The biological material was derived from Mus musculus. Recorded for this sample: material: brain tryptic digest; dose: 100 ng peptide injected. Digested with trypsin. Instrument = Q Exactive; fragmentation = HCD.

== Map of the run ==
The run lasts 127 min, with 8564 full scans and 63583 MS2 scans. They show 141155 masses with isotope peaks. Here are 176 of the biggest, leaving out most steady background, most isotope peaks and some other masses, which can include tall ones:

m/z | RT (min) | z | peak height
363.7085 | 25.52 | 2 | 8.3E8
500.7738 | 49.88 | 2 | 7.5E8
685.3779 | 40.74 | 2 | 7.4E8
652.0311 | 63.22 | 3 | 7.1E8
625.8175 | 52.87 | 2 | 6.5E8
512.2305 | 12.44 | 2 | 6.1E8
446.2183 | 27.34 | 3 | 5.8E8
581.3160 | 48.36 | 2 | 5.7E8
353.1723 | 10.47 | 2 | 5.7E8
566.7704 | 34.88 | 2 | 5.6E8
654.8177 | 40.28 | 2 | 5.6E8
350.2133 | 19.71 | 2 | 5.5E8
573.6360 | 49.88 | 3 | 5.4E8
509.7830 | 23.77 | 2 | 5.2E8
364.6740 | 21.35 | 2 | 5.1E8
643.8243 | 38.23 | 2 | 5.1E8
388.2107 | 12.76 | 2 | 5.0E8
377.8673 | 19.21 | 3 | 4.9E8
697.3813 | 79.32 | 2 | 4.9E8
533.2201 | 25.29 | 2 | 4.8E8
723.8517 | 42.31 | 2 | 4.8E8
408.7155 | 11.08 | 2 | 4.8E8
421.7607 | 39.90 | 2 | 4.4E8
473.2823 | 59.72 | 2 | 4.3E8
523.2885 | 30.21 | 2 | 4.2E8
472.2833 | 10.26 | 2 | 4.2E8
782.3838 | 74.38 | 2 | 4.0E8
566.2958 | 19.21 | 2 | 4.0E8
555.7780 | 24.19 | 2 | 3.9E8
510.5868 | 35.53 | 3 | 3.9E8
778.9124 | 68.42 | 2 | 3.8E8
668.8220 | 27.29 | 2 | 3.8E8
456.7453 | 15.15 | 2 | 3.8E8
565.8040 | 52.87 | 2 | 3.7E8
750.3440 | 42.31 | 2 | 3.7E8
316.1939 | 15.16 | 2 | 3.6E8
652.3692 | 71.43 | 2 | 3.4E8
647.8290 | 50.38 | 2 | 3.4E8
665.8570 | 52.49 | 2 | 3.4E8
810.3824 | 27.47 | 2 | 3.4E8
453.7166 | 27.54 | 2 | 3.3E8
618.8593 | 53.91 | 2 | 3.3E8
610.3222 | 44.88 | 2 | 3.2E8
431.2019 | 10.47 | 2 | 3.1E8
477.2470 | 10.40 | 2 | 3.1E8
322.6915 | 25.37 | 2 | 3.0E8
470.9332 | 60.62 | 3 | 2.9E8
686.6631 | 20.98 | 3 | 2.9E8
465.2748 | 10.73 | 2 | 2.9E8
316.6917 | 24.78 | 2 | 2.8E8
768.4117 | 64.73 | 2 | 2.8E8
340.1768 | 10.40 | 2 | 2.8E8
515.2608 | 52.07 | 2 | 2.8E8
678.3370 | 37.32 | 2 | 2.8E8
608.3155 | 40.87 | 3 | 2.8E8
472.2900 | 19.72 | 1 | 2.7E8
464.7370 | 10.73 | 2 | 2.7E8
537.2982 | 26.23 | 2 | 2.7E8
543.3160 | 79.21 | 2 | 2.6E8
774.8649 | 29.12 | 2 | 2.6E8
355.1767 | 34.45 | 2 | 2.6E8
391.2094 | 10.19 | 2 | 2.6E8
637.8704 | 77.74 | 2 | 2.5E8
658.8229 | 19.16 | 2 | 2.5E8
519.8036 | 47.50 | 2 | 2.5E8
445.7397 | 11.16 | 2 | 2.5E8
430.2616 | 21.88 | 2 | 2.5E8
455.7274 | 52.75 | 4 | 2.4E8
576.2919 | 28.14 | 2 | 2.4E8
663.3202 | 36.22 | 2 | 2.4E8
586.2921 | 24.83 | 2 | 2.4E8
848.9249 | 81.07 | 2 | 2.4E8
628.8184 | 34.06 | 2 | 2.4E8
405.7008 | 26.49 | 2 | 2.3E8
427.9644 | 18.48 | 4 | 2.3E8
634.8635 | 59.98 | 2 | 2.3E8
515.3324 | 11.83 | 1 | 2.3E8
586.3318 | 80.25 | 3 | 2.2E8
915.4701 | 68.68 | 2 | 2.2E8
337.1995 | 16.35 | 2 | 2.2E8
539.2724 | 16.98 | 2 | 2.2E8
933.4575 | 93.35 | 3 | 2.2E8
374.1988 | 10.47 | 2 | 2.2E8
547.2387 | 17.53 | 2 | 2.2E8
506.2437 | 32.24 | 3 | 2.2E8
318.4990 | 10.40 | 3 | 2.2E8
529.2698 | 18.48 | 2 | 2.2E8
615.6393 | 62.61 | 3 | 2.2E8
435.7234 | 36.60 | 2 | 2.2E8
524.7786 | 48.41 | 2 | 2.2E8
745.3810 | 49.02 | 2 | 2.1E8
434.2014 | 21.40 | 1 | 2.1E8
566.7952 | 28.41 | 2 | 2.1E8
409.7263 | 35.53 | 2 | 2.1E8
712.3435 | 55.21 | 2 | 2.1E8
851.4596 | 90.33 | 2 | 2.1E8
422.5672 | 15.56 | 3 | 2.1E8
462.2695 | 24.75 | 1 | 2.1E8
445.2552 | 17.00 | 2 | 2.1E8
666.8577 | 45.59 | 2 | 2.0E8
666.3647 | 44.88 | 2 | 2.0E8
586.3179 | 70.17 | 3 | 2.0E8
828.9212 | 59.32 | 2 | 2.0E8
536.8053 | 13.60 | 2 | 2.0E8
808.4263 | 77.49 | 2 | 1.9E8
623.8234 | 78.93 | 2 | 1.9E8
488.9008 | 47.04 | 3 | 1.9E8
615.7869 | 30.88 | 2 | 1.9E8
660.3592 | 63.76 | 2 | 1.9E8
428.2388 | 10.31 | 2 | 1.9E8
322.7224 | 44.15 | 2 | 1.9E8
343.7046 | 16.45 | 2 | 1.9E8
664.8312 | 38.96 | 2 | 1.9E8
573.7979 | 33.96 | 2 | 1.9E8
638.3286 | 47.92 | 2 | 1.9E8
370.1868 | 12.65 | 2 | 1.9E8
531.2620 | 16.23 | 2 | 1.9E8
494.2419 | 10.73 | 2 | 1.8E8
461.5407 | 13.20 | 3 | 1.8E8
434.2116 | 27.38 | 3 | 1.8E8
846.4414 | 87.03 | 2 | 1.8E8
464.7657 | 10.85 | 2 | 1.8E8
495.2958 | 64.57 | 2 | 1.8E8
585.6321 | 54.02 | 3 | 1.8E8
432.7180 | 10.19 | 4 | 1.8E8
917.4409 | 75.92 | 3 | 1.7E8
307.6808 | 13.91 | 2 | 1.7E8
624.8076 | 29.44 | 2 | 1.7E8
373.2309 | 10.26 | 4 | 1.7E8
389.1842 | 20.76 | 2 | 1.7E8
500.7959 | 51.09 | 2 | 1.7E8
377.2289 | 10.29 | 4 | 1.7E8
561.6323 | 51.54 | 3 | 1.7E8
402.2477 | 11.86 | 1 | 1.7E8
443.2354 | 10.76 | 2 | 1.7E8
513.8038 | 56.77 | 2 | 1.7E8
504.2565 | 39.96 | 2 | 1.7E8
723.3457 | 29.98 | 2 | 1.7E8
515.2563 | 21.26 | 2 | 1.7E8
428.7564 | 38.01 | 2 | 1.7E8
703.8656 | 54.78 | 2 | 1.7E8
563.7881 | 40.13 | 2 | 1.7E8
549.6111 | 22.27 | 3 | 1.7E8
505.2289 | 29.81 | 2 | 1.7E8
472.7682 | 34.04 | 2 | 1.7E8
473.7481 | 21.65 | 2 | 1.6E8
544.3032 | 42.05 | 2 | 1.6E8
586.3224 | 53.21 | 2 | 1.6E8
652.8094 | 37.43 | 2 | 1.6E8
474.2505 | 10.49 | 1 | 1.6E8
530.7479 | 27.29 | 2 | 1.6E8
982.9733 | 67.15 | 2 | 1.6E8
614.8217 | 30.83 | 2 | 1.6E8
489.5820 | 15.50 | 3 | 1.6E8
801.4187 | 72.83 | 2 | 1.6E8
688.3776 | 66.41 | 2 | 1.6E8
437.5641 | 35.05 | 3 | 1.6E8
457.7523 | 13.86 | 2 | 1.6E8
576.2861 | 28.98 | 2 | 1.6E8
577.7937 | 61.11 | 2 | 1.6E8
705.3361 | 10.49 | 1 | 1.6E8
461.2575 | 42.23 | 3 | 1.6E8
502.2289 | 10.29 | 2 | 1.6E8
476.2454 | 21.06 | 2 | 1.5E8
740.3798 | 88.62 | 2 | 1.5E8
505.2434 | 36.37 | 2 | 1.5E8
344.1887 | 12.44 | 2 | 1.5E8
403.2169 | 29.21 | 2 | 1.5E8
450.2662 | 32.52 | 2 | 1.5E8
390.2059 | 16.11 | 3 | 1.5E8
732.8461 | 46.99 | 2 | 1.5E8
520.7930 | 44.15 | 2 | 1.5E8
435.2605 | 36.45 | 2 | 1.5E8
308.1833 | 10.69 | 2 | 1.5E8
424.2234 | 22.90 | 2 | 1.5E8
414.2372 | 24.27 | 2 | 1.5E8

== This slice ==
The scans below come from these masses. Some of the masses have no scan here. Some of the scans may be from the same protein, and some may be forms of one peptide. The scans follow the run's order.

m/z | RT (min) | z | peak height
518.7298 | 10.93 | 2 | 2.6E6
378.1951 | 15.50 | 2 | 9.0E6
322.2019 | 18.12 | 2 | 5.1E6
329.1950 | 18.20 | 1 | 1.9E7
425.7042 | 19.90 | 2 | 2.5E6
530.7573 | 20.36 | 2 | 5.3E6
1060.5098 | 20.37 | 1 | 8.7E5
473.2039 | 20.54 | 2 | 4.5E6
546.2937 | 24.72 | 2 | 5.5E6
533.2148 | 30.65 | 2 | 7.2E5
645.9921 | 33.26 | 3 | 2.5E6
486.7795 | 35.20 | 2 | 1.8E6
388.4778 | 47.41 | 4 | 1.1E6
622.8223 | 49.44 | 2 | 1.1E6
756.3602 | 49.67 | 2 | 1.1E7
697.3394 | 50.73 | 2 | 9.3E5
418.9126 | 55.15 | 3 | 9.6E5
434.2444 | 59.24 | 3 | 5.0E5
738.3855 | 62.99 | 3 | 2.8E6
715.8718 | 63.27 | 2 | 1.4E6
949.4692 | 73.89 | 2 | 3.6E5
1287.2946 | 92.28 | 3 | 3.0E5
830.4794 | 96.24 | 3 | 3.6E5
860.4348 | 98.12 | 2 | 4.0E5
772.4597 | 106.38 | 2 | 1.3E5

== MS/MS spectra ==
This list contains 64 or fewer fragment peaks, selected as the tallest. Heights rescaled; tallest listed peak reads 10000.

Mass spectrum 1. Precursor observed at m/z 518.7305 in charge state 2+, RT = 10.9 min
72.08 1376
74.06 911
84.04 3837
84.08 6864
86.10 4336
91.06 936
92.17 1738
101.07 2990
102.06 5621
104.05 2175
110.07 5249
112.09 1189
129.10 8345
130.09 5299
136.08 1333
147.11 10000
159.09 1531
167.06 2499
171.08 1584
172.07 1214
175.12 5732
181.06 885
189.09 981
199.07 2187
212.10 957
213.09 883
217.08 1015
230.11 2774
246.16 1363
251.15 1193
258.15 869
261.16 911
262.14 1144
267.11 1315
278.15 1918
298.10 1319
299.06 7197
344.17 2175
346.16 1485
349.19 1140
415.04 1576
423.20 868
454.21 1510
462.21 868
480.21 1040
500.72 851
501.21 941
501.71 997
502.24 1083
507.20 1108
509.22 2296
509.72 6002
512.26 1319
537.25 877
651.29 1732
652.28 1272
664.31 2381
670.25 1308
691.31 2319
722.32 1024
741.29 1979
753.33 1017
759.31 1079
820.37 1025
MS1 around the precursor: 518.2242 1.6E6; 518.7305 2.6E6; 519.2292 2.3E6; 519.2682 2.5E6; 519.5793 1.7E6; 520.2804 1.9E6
Fragment annotation: imm E-H2O = 84.04, imm K-NH3 = 84.08, a1 = 102.06, imm M = 104.05, imm H = 110.07, y1-H2O = 129.10, y1-NH3 = 130.09, imm Y = 136.08, y1 = 147.11, a2 = 189.09, b2-H2O = 199.07, b2 = 217.08, y2 = 278.15, y3 = 349.19, y8^2 = 454.21, b5-H2O = 507.20, p-H2O^2 = 509.72, y4 = 512.26, b6-H2O = 670.25, b7-H2O = 741.29, b7 = 759.31, y7 = 820.37
Likeliest peptide: ESGNHYAMK, 0.99
Source protein: cAMP-dependent protein kinase catalytic subunit alpha (Prkaca, P05132)

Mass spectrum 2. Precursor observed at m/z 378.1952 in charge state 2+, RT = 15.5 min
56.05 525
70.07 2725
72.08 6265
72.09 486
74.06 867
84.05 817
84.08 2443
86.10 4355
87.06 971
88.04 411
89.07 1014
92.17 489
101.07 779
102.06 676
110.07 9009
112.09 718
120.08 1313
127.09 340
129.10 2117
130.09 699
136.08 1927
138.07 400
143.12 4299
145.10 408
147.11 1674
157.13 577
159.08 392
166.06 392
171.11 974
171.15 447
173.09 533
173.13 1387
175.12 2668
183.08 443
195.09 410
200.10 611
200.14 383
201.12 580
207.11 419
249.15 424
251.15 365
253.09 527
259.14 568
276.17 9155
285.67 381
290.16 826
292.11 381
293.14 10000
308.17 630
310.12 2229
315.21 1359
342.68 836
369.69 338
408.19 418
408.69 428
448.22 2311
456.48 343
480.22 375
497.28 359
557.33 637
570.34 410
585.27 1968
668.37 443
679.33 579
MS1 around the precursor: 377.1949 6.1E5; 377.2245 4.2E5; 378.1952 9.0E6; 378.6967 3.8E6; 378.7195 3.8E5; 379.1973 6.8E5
Fragment annotation: imm V = 72.08, imm T = 74.06, imm D = 88.04, imm H = 110.07, imm R-NH3 = 112.09, a2 = 143.12, b2 = 171.11, y1 = 175.12, HG internal = 195.09, y2-NH3 = 259.14, y2 = 276.17, b3-H2O = 290.16, y5^2 = 293.14, b3 = 308.17, HGD internal = 310.12, y6^2 = 342.68, y4 = 448.22, b5 = 480.22, y5 = 585.27
Likeliest peptide: AVHGDTR, 0.90
Source protein: Tubulin polymerization-promoting protein (Tppp, Q7TQD2)

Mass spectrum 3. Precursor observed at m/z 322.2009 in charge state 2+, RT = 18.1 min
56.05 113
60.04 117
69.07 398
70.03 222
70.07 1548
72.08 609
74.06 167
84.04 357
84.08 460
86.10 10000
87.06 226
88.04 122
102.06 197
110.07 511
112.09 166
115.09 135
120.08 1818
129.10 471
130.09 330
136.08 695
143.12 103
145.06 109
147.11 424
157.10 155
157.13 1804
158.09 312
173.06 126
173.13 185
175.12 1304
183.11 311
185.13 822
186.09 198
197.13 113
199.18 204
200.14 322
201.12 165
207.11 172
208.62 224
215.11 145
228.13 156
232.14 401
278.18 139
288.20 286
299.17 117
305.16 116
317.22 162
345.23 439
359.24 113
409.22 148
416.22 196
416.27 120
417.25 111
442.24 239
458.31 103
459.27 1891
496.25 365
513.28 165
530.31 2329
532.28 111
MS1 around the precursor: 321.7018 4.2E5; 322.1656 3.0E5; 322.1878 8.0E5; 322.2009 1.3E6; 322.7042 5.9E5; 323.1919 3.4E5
Fragment annotation: imm V = 72.08, imm L/I = 86.10, imm R-NH3 = 112.09, a2 = 157.13, y1-NH3 = 158.09, y1 = 175.12, b2 = 185.13, AGG internal = 186.09, GAV internal = 228.13, b4 = 299.17, y3 = 345.23, y5-NH3 = 442.24, y5 = 459.27, y6-NH3 = 513.28, y6 = 530.31
Likeliest peptide: IAGGAVR, 0.80
Source protein: CCA tRNA nucleotidyltransferase 1, mitochondrial (Trnt1, Q8K1J6), if the peptide is right

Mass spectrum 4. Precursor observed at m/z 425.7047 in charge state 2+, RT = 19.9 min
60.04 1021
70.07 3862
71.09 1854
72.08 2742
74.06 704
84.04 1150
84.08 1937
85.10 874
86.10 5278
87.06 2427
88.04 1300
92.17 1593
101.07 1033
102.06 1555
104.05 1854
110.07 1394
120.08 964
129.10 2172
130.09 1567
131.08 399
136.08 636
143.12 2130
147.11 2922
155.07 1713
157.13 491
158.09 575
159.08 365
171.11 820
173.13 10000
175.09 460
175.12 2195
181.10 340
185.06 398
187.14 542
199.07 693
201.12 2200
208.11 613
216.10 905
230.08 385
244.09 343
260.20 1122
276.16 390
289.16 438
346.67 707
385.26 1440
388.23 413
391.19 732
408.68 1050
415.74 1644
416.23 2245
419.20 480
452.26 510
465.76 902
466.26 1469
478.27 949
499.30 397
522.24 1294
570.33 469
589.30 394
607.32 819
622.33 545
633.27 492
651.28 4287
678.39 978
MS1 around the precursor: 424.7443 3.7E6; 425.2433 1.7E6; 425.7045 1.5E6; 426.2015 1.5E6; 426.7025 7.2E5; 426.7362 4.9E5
Fragment annotation: imm S = 60.04, imm E-H2O = 84.04, imm K-NH3 = 84.08, imm L/I = 86.10, a1 = 87.06, imm E = 102.06, imm M = 104.05, y1-H2O = 129.10, y1-NH3 = 130.09, y1 = 147.11, a2 = 216.10, b2 = 244.09, y2 = 260.20, y4 = 478.27, y5-H2O = 589.30, y5 = 607.32
Likeliest peptide: NEESMLK, 0.95
Source protein: G protein-regulated inducer of neurite outgrowth 1 (Gprin1, Q3UNH4)

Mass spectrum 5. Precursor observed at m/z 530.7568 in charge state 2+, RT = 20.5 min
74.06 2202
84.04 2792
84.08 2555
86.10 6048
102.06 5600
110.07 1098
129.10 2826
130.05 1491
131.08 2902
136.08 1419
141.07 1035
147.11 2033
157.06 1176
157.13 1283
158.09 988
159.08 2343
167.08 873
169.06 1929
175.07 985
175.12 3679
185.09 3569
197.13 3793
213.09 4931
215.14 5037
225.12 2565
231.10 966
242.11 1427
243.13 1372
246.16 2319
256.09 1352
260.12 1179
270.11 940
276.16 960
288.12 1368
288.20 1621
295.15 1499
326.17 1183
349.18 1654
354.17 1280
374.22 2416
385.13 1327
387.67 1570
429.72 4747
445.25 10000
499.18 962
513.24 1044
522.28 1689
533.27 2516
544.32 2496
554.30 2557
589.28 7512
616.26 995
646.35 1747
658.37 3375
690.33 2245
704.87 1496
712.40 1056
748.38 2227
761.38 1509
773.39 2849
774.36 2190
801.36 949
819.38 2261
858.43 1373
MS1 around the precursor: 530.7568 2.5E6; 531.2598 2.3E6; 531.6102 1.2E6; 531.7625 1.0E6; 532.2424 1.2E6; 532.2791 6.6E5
Fragment annotation: imm L/I = 86.10, y1-NH3 = 158.09, a2 = 175.07, y1 = 175.12, y8^2 = 429.72, y5 = 533.27, y6 = 646.35, y7 = 761.38, y8 = 858.43
Likeliest peptide: SDPDLSSSPR, 0.99
Source protein: Serine/threonine-protein kinase BRSK1 (Brsk1, Q5RJI5)

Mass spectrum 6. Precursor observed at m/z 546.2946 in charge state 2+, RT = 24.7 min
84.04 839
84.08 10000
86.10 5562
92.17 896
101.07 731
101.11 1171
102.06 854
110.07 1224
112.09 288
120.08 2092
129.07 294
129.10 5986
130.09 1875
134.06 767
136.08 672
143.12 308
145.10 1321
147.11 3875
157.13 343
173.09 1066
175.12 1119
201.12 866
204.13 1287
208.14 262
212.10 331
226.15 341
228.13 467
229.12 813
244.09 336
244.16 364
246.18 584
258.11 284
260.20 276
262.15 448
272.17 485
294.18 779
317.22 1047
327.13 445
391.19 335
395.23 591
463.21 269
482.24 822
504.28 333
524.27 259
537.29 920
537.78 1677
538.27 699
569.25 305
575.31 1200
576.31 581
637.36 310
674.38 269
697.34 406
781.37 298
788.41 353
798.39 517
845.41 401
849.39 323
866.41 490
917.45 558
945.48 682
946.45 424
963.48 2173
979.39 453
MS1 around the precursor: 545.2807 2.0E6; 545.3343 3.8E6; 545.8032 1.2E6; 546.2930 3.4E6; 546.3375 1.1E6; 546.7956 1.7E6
Fragment annotation: imm E-H2O = 84.04, imm K-NH3 = 84.08, imm L/I = 86.10, a1 = 101.11, imm E = 102.06, imm F = 120.08, y1-H2O = 129.10, y1-NH3 = 130.09, y1 = 147.11, b2-H2O = 208.14, b2 = 226.15, y2 = 294.18, PND internal = 327.13, b7-NH3^2 = 391.19, y3 = 395.23, y8^2 = 482.24, y4 = 524.27, p-H2O^2 = 537.29, p-NH3^2 = 537.78, y5 = 637.36, b6 = 697.34, b7-NH3 = 781.37, b7 = 798.39, y7-NH3 = 849.39, y7 = 866.41, b8 = 945.48, y8-NH3 = 946.45, y8 = 963.48
Likeliest peptide: KPNDIETFK, 0.99
Source protein: Leucine-rich glioma-inactivated protein 1 (Lgi1, Q9JIA1)

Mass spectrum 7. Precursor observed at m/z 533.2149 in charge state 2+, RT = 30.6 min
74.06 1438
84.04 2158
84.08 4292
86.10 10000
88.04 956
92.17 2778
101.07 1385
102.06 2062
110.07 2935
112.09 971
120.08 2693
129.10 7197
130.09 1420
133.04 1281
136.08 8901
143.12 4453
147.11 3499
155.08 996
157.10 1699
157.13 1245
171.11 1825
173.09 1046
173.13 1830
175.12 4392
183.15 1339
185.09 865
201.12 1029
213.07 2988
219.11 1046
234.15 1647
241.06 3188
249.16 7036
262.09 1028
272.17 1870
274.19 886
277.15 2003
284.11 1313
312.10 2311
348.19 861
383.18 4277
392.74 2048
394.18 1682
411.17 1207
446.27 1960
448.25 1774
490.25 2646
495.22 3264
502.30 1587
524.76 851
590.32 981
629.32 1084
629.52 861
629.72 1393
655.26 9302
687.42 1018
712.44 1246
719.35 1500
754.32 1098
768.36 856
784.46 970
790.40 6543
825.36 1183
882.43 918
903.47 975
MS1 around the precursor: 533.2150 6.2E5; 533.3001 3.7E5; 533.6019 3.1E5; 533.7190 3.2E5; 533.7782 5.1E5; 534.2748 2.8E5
Fragment annotation: imm T = 74.06, imm K-NH3 = 84.08, y1-H2O = 129.10, y1-NH3 = 130.09, imm C(cam) = 133.04, y1 = 147.11, a2 = 213.07, y2 = 234.15, b2 = 241.06, a3 = 284.11, b3 = 312.10, a4 = 383.18, y3 = 394.18, b4 = 411.17, y4 = 495.22, y5 = 655.26, y6 = 754.32, y7 = 825.36
Likeliest peptide: C[Pyro-carbamidomethyl]PAVC[Carbamidomethyl]TC[Carbamidomethyl]SK, 0.75
Source protein: Leucine-rich glioma-inactivated protein 1 (Lgi1, Q9JIA1), if the peptide is right

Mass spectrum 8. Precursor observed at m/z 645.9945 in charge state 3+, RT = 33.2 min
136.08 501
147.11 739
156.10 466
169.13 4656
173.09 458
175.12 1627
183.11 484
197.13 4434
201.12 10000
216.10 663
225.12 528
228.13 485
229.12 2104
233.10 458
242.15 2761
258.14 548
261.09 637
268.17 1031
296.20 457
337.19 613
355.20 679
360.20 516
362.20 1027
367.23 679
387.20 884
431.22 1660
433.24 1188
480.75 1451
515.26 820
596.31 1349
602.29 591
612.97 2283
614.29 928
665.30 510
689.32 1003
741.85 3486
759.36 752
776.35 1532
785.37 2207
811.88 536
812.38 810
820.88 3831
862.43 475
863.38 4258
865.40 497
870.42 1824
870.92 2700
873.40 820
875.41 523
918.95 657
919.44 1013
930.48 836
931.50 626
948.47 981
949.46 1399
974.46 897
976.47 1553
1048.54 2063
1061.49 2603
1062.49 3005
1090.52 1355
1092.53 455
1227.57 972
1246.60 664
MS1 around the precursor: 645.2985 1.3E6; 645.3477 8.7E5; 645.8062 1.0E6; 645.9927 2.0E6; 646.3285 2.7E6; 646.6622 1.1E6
Fragment annotation: a2 = 169.13, y1 = 175.12, IS-H2O internal = 183.11, b2 = 197.13, IS internal = 201.12, SGA internal = 216.10, NI internal = 228.13, VAS internal = 258.14, PVA internal = 268.17, b3 = 296.20, PVAS internal = 355.20, b4 = 367.23, y3 = 387.20, b10^2 = 480.75, y5 = 515.26, y6 = 602.29, y19^3 = 612.97, y12^2 = 614.29, y7 = 689.32, y15^2 = 741.85, y8 = 776.35, y16^2 = 785.37, y17-H2O^2 = 811.88, y17-NH3^2 = 812.38, y17^2 = 820.88, y9 = 863.38, y18^2 = 870.42, y18^2+i = 870.92, y19^2 = 918.95, y19^2+i = 919.44, y10 = 976.47, y11 = 1090.52, y12 = 1227.57
Likeliest peptide: VPVASPSAHNISSSSGAPDR, 0.99
Source protein: Serine/threonine-protein kinase MARK2 (Mark2, Q05512)
Another precursor seems to contribute: DISTNYYASQK [z=2] - y1 = 147.11, b2 = 229.12, y3 = 362.20, y4 = 433.24, y5 = 596.31, y6 = 759.36, y8 = 974.46, y9 = 1061.49

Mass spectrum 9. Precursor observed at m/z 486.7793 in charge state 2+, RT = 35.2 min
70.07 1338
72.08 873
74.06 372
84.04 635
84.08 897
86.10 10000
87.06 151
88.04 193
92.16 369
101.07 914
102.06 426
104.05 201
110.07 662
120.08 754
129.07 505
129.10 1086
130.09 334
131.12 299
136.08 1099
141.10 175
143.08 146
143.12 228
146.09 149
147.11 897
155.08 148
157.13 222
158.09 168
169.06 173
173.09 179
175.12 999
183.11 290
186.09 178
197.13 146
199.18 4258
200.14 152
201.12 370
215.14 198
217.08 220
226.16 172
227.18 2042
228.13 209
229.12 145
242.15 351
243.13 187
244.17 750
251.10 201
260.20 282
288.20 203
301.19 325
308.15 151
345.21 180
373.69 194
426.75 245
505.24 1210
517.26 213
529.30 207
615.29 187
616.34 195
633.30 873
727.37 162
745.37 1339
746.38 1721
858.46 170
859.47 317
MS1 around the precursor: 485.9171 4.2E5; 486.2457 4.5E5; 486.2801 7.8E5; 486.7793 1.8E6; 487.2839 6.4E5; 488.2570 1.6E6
Fragment annotation: imm T = 74.06, imm Q-NH3 = 84.04, imm L/I = 86.10, imm N = 87.06, imm D = 88.04, imm Q = 101.07, y1-NH3 = 158.09, y1 = 175.12, a2 = 199.18, TD internal = 217.08, b2 = 227.18, LQ internal = 242.15, y5-H2O^2 = 308.15, y6^2 = 373.69, y4 = 505.24, y5-H2O = 615.29, y5 = 633.30, y6 = 746.38, y7 = 859.47
Likeliest peptide: LLLQNTDR, 0.55 / LLLQGSADR, 0.25 / IIEVGDTPK as its M+1 isotope, 0.10
The evidence is split between these peptides.

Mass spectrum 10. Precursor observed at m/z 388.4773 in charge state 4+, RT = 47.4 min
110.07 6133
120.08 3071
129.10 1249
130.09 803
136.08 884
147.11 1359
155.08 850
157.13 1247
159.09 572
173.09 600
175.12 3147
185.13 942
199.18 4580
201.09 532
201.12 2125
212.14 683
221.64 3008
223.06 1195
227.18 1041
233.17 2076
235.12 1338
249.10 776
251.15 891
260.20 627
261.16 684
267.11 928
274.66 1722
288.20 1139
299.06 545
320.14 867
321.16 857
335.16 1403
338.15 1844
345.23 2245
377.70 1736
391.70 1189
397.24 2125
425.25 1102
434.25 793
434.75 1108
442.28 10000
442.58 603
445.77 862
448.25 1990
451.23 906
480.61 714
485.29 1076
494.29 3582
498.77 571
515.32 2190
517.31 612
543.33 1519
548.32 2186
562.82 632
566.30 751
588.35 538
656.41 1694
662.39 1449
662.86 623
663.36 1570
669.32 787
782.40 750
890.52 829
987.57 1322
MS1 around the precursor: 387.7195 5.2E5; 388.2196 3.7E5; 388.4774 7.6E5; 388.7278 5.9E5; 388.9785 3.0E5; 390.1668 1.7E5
Fragment annotation: imm H = 110.07, PG internal = 155.08, LA-CO internal = 157.13, AE-CO internal = 173.09, y1 = 175.12, LA internal = 185.13, a2 = 199.18, AE internal = 201.09, y4^2 = 221.64, b2 = 227.18, HP internal = 235.12, EH-H2O internal = 249.10, HL internal = 251.15, EH internal = 267.11, y2 = 288.20, AEH-H2O internal = 320.14, AEH internal = 338.15, y3 = 345.23, y7^2 = 397.24, y4-NH3 = 425.25, y4 = 442.28, y8^2 = 445.77, b8^2 = 448.25, LAEH internal = 451.23, y9-H2O^2 = 485.29, y9^2 = 494.29, y5 = 543.33, y10^2 = 562.82, y6 = 656.41, y12^2 = 662.86, y8 = 890.52, y9 = 987.57
Likeliest peptide: LLAEHPPHLTPGIR, 0.99
Source protein: Phosphoserine phosphatase (Psph, Q99LS3)

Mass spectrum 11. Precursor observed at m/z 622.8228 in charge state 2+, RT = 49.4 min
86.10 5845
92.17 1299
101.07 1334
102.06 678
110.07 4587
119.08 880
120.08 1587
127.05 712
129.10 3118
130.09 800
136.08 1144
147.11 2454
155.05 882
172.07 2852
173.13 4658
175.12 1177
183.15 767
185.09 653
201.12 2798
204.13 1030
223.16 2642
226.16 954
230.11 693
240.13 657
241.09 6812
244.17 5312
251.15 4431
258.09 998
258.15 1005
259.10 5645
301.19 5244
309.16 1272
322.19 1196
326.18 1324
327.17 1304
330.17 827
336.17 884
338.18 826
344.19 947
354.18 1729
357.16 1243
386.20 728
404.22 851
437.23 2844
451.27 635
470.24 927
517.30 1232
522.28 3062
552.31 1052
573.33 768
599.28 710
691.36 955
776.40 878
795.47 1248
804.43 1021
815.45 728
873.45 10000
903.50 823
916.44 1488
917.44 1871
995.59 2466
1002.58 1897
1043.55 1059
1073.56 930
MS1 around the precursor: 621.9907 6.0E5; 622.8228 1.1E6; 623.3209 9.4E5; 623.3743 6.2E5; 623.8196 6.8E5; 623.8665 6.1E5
Fragment annotation: imm L/I = 86.10, imm Q = 101.07, imm E = 102.06, y1-H2O = 129.10, y1-NH3 = 130.09, y1 = 147.11, b2-NH3 = 155.05, b2 = 172.07, b3-H2O = 241.09, y2-NH3 = 258.15, b3 = 259.10, b4-H2O = 354.18, y3-H2O = 386.20, y3 = 404.22, y7^2 = 437.23, LPC[Carbamidomethyl]V internal = 470.24, y4 = 517.30, PC[Carbamidomethyl]VLE internal = 599.28, y6 = 776.40, y7 = 873.45, y9 = 1073.56
Likeliest peptide: GNSLPC[Carbamidomethyl]VLEQK, 0.99
Source protein: Dematin (Dmtn, Q9WV69)
Another precursor seems to contribute: HLSLPAGQVVPK [z=2] - y2 = 244.17, b2 = 251.15, b3 = 338.18, b4 = 451.27, y8 = 795.47, b8 = 804.43, b9 = 903.50, y10 = 995.59, b10 = 1002.58

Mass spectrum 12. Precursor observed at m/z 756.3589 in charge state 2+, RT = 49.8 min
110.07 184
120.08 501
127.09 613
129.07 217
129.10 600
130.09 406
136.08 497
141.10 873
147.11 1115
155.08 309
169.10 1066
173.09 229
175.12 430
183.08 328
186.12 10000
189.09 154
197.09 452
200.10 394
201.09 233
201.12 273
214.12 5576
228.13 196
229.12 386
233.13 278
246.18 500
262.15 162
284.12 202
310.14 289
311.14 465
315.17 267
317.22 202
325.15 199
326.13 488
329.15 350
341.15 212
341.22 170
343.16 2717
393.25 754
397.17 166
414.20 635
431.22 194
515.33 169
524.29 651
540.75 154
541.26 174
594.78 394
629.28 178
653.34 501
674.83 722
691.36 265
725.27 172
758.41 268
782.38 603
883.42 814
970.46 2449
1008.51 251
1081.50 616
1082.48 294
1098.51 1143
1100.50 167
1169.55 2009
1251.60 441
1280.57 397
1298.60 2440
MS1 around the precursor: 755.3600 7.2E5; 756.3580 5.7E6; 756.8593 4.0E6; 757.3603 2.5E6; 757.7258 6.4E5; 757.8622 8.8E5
Fragment annotation: imm F = 120.08, y1-H2O = 129.10, y1-NH3 = 130.09, y1 = 147.11, EA-CO internal = 173.09, EA-H2O internal = 183.08, a2 = 186.12, ST internal = 189.09, b2-NH3 = 197.09, AQ internal = 200.10, EA internal = 201.09, VE-CO internal = 201.12, b2 = 214.12, VE internal = 229.12, y2 = 246.18, EAQ-H2O internal = 311.14, a3 = 315.17, b3-H2O = 325.15, b3-NH3 = 326.13, EAQ internal = 329.15, b3 = 343.16, y3 = 393.25, b4-NH3 = 397.17, b4 = 414.20, y4 = 524.29, y9-H2O^2 = 540.75, y9-H2O^2+i = 541.26, y5 = 653.34, y6 = 782.38, y7 = 883.42, y8 = 970.46, y9-NH3 = 1081.50, y9 = 1098.51, y10 = 1169.55, y11-H2O = 1280.57, y11 = 1298.60
Likeliest peptide: NVEAQSTEEMFVK, 0.99
Source protein: Leukocyte surface antigen CD47 (Cd47, A0A2R8W6P0)

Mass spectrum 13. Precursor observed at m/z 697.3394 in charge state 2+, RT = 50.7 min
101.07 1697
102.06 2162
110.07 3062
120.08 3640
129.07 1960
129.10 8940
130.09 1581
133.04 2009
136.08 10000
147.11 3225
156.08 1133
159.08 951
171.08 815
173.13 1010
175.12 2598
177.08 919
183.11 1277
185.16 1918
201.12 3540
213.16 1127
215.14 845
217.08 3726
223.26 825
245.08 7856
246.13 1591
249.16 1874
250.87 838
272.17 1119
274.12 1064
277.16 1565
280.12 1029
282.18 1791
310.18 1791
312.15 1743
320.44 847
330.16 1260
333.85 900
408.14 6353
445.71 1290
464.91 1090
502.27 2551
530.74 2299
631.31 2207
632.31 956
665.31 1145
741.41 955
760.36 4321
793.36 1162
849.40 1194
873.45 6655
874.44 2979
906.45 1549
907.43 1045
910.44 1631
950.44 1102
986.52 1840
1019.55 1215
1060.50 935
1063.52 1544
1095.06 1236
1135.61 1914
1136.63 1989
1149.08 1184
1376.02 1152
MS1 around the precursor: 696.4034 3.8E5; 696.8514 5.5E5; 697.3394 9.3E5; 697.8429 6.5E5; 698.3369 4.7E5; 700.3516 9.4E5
Fragment annotation: imm Q = 101.07, imm E = 102.06, imm Y = 136.08, y1 = 175.12, a2 = 217.08, b2 = 245.08, b3 = 408.14, y4 = 502.27, y5 = 631.31, y6 = 760.36, y7 = 873.45, y8 = 986.52
Likeliest peptide: DEYLLEEAQQR, 0.99
Source protein: Protein Shroom2 (Shroom2, A2ALU4)

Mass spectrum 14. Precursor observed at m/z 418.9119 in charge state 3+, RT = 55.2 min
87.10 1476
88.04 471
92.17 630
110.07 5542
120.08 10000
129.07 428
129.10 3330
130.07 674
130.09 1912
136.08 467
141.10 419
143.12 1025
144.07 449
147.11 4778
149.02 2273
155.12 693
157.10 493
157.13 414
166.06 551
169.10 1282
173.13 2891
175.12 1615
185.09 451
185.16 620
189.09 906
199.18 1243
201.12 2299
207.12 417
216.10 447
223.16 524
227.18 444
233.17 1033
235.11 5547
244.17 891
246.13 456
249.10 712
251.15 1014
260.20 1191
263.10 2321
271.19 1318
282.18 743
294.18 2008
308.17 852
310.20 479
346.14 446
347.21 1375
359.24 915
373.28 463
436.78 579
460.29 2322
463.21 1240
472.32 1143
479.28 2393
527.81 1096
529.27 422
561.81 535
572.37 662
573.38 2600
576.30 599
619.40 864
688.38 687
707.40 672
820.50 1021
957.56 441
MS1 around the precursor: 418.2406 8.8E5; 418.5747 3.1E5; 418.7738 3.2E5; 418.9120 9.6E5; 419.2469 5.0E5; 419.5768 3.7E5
Fragment annotation: imm H = 110.07, imm F = 120.08, y1-H2O = 129.10, y1-NH3 = 130.09, y1 = 147.11, a2 = 173.13, b2 = 201.12, y2 = 294.18, y8^2 = 479.28, y9^2 = 527.81, y7 = 820.50, y8 = 957.56
Likeliest peptide: LSPHLVNTVFK, 0.99
Source protein: Calcium uptake protein 3, mitochondrial (Micu3, Q9CTY5)

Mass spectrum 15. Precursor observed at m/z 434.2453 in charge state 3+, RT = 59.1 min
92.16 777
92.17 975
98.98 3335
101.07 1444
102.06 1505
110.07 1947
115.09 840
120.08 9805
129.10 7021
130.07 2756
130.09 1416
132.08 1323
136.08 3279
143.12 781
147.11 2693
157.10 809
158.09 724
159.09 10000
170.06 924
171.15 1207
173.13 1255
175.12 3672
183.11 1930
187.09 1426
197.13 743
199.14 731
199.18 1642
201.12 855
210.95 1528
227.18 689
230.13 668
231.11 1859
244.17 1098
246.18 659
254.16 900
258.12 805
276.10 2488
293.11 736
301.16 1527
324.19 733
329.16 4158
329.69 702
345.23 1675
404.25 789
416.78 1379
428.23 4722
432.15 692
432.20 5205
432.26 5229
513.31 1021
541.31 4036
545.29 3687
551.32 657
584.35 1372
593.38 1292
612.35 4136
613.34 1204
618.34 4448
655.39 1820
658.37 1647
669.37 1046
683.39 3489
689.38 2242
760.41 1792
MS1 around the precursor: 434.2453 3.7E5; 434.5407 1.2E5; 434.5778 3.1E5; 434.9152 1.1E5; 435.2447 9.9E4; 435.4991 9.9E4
Fragment annotation: y1-NH3 = 158.09, imm W = 159.09, y1 = 175.12, b3 = 329.16, y3 = 345.23, b4 = 428.23, y4 = 432.26, b5 = 541.31, a6 = 584.35, b6 = 612.35, y5 = 618.34, a7 = 655.39, b7 = 683.39, y6 = 689.38, y7 = 760.41
Likeliest peptide: RGDVLAAWSGIR, 0.99
Source protein: Glycerol-3-phosphate dehydrogenase, mitochondrial (Gpd2, Q64521)

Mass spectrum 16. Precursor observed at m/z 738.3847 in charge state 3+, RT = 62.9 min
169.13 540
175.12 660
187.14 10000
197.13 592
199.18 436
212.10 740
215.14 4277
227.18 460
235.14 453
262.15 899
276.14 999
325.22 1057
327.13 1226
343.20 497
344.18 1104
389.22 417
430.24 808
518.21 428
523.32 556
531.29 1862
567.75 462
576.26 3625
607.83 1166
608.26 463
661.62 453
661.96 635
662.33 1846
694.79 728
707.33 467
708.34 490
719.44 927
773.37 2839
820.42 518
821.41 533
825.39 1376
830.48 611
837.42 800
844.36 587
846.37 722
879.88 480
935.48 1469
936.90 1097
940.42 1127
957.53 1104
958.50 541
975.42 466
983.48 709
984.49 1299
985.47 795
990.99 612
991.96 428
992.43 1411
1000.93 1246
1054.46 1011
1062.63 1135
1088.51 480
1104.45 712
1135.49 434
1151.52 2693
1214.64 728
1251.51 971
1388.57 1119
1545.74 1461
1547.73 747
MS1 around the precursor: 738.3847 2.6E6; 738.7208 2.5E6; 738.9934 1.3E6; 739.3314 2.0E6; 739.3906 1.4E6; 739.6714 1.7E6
Fragment annotation: y1 = 175.12, a2 = 187.14, b2-H2O = 197.13, PN internal = 212.10, b2 = 215.14, PVK internal = 325.22, PND internal = 327.13, y3 = 343.20, b3 = 344.18, y4 = 430.24, y5 = 531.29, y10-NH3^2 = 567.75, y10^2 = 576.26, y6 = 662.33, y14^2 = 773.37, y7 = 825.39, y15^2 = 837.42, y17^2 = 935.48, y8 = 940.42, b18^2 = 984.49, y18-H2O^2 = 990.99, y9 = 1054.46, b10 = 1062.63, y10 = 1151.52, y14 = 1545.74
Likeliest peptide: TLEPVKPPTVPNDYMTSPAR, 0.99
Source protein: Abl interactor 1 (Abi1, Q8CBW3)

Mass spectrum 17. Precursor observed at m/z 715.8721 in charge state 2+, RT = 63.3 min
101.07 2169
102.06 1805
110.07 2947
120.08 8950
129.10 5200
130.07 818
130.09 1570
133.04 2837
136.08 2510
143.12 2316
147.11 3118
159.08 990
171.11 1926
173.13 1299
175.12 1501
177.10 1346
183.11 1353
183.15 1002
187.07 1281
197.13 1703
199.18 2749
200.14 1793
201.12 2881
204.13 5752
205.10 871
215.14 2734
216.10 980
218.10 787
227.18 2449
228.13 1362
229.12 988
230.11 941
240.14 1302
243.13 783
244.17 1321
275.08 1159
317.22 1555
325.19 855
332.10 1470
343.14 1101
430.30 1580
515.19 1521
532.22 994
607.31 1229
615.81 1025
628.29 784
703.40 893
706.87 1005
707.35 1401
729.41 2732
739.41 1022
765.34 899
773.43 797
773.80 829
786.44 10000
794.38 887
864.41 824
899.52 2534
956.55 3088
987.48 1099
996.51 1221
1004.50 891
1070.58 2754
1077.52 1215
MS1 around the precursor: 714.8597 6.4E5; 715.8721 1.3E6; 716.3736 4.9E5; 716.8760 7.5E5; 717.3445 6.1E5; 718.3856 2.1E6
Fragment annotation: y1-H2O = 129.10, y1-NH3 = 130.09, imm C(cam) = 133.04, GL-CO internal = 143.12, y1 = 147.11, GL internal = 171.11, a2 = 173.13, b2-H2O = 183.11, LL-CO internal = 199.18, b2 = 201.12, y2 = 204.13, LL internal = 227.18, GLG internal = 228.13, DL internal = 229.12, C[Carbamidomethyl]N internal = 275.08, y3 = 317.22, GLGP internal = 325.19, C[Carbamidomethyl]NG internal = 332.10, b3-H2O = 343.14, y4 = 430.30, b5-NH3 = 515.19, b5 = 532.22, y12-NH3^2 = 607.31, y12^2 = 615.81, p-H2O^2 = 706.87, p-NH3^2 = 707.35, y7 = 729.41, y8 = 786.44, y9 = 899.52, y10 = 956.55, y11 = 1070.58
Likeliest peptide: LSC[Carbamidomethyl]NGLGPSDLLGK, 0.99
Source protein: cGMP-dependent 3',5'-cyclic phosphodiesterase (Pde2a, Q922S4)

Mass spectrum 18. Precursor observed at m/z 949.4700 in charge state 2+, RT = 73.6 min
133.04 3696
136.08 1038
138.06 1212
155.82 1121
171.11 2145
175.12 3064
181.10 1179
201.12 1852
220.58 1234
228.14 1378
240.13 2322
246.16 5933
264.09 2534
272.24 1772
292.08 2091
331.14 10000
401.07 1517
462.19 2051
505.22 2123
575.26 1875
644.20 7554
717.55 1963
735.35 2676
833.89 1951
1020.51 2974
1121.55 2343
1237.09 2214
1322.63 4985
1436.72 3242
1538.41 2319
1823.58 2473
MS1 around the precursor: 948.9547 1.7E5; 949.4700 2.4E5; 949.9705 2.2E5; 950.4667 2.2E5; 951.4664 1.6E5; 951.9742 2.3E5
Fragment annotation: imm C(cam) = 133.04, b2 = 171.11, y1 = 175.12, y2 = 246.16, y6 = 735.35
Likeliest peptide: GLPLTPEPGEGGGC[Carbamidomethyl]SLEAR as its M+1 isotope, 0.75
Source protein: Protein TOPAZ1 (Topaz1, E5FYH1), if the peptide is right

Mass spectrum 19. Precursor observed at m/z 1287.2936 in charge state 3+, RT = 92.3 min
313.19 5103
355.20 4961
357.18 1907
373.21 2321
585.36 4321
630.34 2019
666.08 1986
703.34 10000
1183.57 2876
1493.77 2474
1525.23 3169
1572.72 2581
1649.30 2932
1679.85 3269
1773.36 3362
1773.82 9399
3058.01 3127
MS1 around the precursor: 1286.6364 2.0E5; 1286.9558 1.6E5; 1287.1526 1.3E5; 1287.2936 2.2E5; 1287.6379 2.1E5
Fragment annotation: b3 = 313.19, PATS internal = 357.18, y7 = 703.34, b22-NH3^2 = 1183.57, y15 = 1572.72, y33^2 = 1773.36
Likeliest peptide: NVVPIC[Carbamidomethyl]QPSAGVHIVM[Oxidation]PGYYSPENMGLLDPATSDGR as its M+2 isotope, 0.20 / NVVPIC[Carbamidomethyl]Q[Deamidated]PSAGVHIVM[Oxidation]PGYYSPENMGLLDPATSDGR as its M+1 isotope, 0.20 / NVVPIC[Carbamidomethyl]QPSAGVHIVM[Oxidation]PGYYSPEN[Deamidated]MGLLDPATSDGR as its M+1 isotope, 0.10
A deamidated peptide is hard to tell from a heavier isotope of the unmodified one.
Source protein: Glycerol-3-phosphate dehydrogenase, mitochondrial (Gpd2, Q64521), if the peptide is right

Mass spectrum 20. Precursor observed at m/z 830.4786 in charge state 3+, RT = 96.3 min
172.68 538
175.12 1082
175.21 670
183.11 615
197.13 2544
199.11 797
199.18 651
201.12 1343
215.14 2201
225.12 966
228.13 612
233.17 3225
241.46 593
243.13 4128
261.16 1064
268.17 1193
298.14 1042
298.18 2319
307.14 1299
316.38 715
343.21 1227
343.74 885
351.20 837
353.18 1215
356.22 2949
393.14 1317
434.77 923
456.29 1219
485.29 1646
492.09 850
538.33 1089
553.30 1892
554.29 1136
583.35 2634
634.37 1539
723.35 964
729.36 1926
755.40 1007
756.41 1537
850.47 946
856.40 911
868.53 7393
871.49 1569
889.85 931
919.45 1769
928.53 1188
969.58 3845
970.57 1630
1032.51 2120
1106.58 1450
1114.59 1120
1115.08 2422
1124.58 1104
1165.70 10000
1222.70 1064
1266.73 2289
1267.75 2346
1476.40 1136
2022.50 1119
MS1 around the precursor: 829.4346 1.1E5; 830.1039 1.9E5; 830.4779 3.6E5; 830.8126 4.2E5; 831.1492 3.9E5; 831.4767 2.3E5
Fragment annotation: y1 = 175.12, LS-H2O internal = 183.11, PV internal = 197.13, TP internal = 199.11, LS internal = 201.12, a2 = 215.14, b2-H2O = 225.12, b2 = 243.13, PAV internal = 268.17, VTP internal = 298.18, y3 = 343.21, PSPA internal = 353.18, b3 = 356.22, y8^2 = 434.77, y4 = 456.29, y9^2 = 485.29, b5-H2O = 538.33, PSPAVT internal = 553.30, y11^2 = 583.35, y8 = 868.53, y9 = 969.58, b11-H2O = 1106.58, b11 = 1124.58, y11 = 1165.70, y12 = 1266.73, y12+i = 1267.75
Likeliest peptide: ELILSSEPSPAVTPVTPTTLIAPR, 0.90
Source protein: Sorting nexin-2 (Snx2, Q9CWK8)

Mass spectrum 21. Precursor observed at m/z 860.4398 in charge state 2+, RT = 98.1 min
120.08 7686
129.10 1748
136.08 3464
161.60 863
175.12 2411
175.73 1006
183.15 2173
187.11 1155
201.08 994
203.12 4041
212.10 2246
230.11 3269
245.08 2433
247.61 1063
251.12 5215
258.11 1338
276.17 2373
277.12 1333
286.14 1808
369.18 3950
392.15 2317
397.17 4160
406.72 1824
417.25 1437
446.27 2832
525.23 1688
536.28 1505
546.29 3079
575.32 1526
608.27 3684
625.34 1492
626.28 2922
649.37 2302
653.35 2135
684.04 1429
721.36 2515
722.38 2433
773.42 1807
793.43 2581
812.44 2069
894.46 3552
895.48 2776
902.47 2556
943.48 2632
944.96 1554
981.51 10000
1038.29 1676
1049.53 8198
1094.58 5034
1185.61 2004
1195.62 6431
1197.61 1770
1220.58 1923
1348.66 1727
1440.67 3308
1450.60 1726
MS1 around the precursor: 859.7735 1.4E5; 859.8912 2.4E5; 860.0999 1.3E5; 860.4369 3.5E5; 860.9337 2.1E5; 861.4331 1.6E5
Fragment annotation: imm F = 120.08, y1 = 175.12, QT-H2O internal = 212.10, QT internal = 230.11, y2 = 276.17, FE internal = 277.12, ADV internal = 286.14, a4 = 369.18, b4 = 397.17, y4 = 446.27, b5 = 525.23, y5 = 575.32, b6-H2O = 608.27, b6 = 626.28, y12-H2O^2 = 653.35, b7-H2O = 721.36, y6 = 722.38, y7 = 793.43, y8 = 894.46, y9 = 981.51, y10 = 1094.58, y11 = 1195.62
Likeliest peptide: [Gln->pyro-Glu]-QADVQTLSTAFEAVTR, 0.99
Source protein: Membrane-associated phosphatidylinositol transfer protein 1 (Pitpnm1, O35954)

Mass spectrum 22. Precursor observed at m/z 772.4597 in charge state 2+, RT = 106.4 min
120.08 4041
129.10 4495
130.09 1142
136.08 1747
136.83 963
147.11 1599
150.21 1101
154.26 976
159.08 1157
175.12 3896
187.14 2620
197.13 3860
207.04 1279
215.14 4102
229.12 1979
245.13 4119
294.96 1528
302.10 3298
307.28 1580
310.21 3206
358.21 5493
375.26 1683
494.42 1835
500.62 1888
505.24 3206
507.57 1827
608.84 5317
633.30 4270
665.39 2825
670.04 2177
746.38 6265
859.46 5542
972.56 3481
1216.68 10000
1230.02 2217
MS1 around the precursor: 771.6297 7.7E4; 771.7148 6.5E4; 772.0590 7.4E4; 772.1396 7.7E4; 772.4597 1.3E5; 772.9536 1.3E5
Fragment annotation: imm F = 120.08, SA internal = 159.08, y1 = 175.12, a2 = 187.14, b2-H2O = 197.13, b2 = 215.14, PF internal = 245.13, b3-H2O = 310.21, LPF internal = 358.21, y5 = 505.24, y11^2 = 608.84, y6 = 633.30, y12^2 = 665.39, y7 = 746.38, y8 = 859.46, y9 = 972.56, y11 = 1216.68
Likeliest peptide: LTLPFLLLQGSADR, 0.90
Source protein: Monoglyceride lipase (Mgll, O35678)

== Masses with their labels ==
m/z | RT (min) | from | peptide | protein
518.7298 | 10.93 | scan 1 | ESGNHYAMK | Prkaca
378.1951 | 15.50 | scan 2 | AVHGDTR | Tppp
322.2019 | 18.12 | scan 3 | IAGGAVR (uncertain) | Trnt1, if the peptide is right
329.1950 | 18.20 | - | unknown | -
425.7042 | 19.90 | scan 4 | NEESMLK | Gprin1
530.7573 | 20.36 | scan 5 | SDPDLSSSPR | Brsk1
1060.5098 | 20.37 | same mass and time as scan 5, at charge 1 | SDPDLSSSPR | Brsk1
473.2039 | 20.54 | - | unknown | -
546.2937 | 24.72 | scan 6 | KPNDIETFK | Lgi1
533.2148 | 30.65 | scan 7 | C[Pyro-carbamidomethyl]PAVC[Carbamidomethyl]TC[Carbamidomethyl]SK (uncertain) | Lgi1, if the peptide is right
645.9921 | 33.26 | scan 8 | VPVASPSAHNISSSSGAPDR | Mark2
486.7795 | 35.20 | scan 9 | LLLQNTDR (uncertain) | -
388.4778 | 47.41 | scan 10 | LLAEHPPHLTPGIR | Psph
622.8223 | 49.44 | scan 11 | GNSLPC[Carbamidomethyl]VLEQK | Dmtn
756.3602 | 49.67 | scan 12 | NVEAQSTEEMFVK | Cd47
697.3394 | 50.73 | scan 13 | DEYLLEEAQQR | Shroom2
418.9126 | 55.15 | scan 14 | LSPHLVNTVFK | Micu3
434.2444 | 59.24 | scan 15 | RGDVLAAWSGIR | Gpd2
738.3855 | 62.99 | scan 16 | TLEPVKPPTVPNDYMTSPAR | Abi1
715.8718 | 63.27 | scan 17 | LSC[Carbamidomethyl]NGLGPSDLLGK | Pde2a
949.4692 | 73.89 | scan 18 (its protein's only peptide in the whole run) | GLPLTPEPGEGGGC[Carbamidomethyl]SLEAR as its M+1 isotope (uncertain) | Topaz1, if the peptide is right (rests on one peptide)
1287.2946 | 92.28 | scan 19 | NVVPIC[Carbamidomethyl]QPSAGVHIVM[Oxidation]PGYYSPENMGLLDPATSDGR as its M+2 isotope (only a guess) | Gpd2, if the peptide is right
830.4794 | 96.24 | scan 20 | ELILSSEPSPAVTPVTPTTLIAPR | Snx2
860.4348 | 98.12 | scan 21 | [Gln->pyro-Glu]-QADVQTLSTAFEAVTR | Pitpnm1
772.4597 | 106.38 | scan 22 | LTLPFLLLQGSADR | Mgll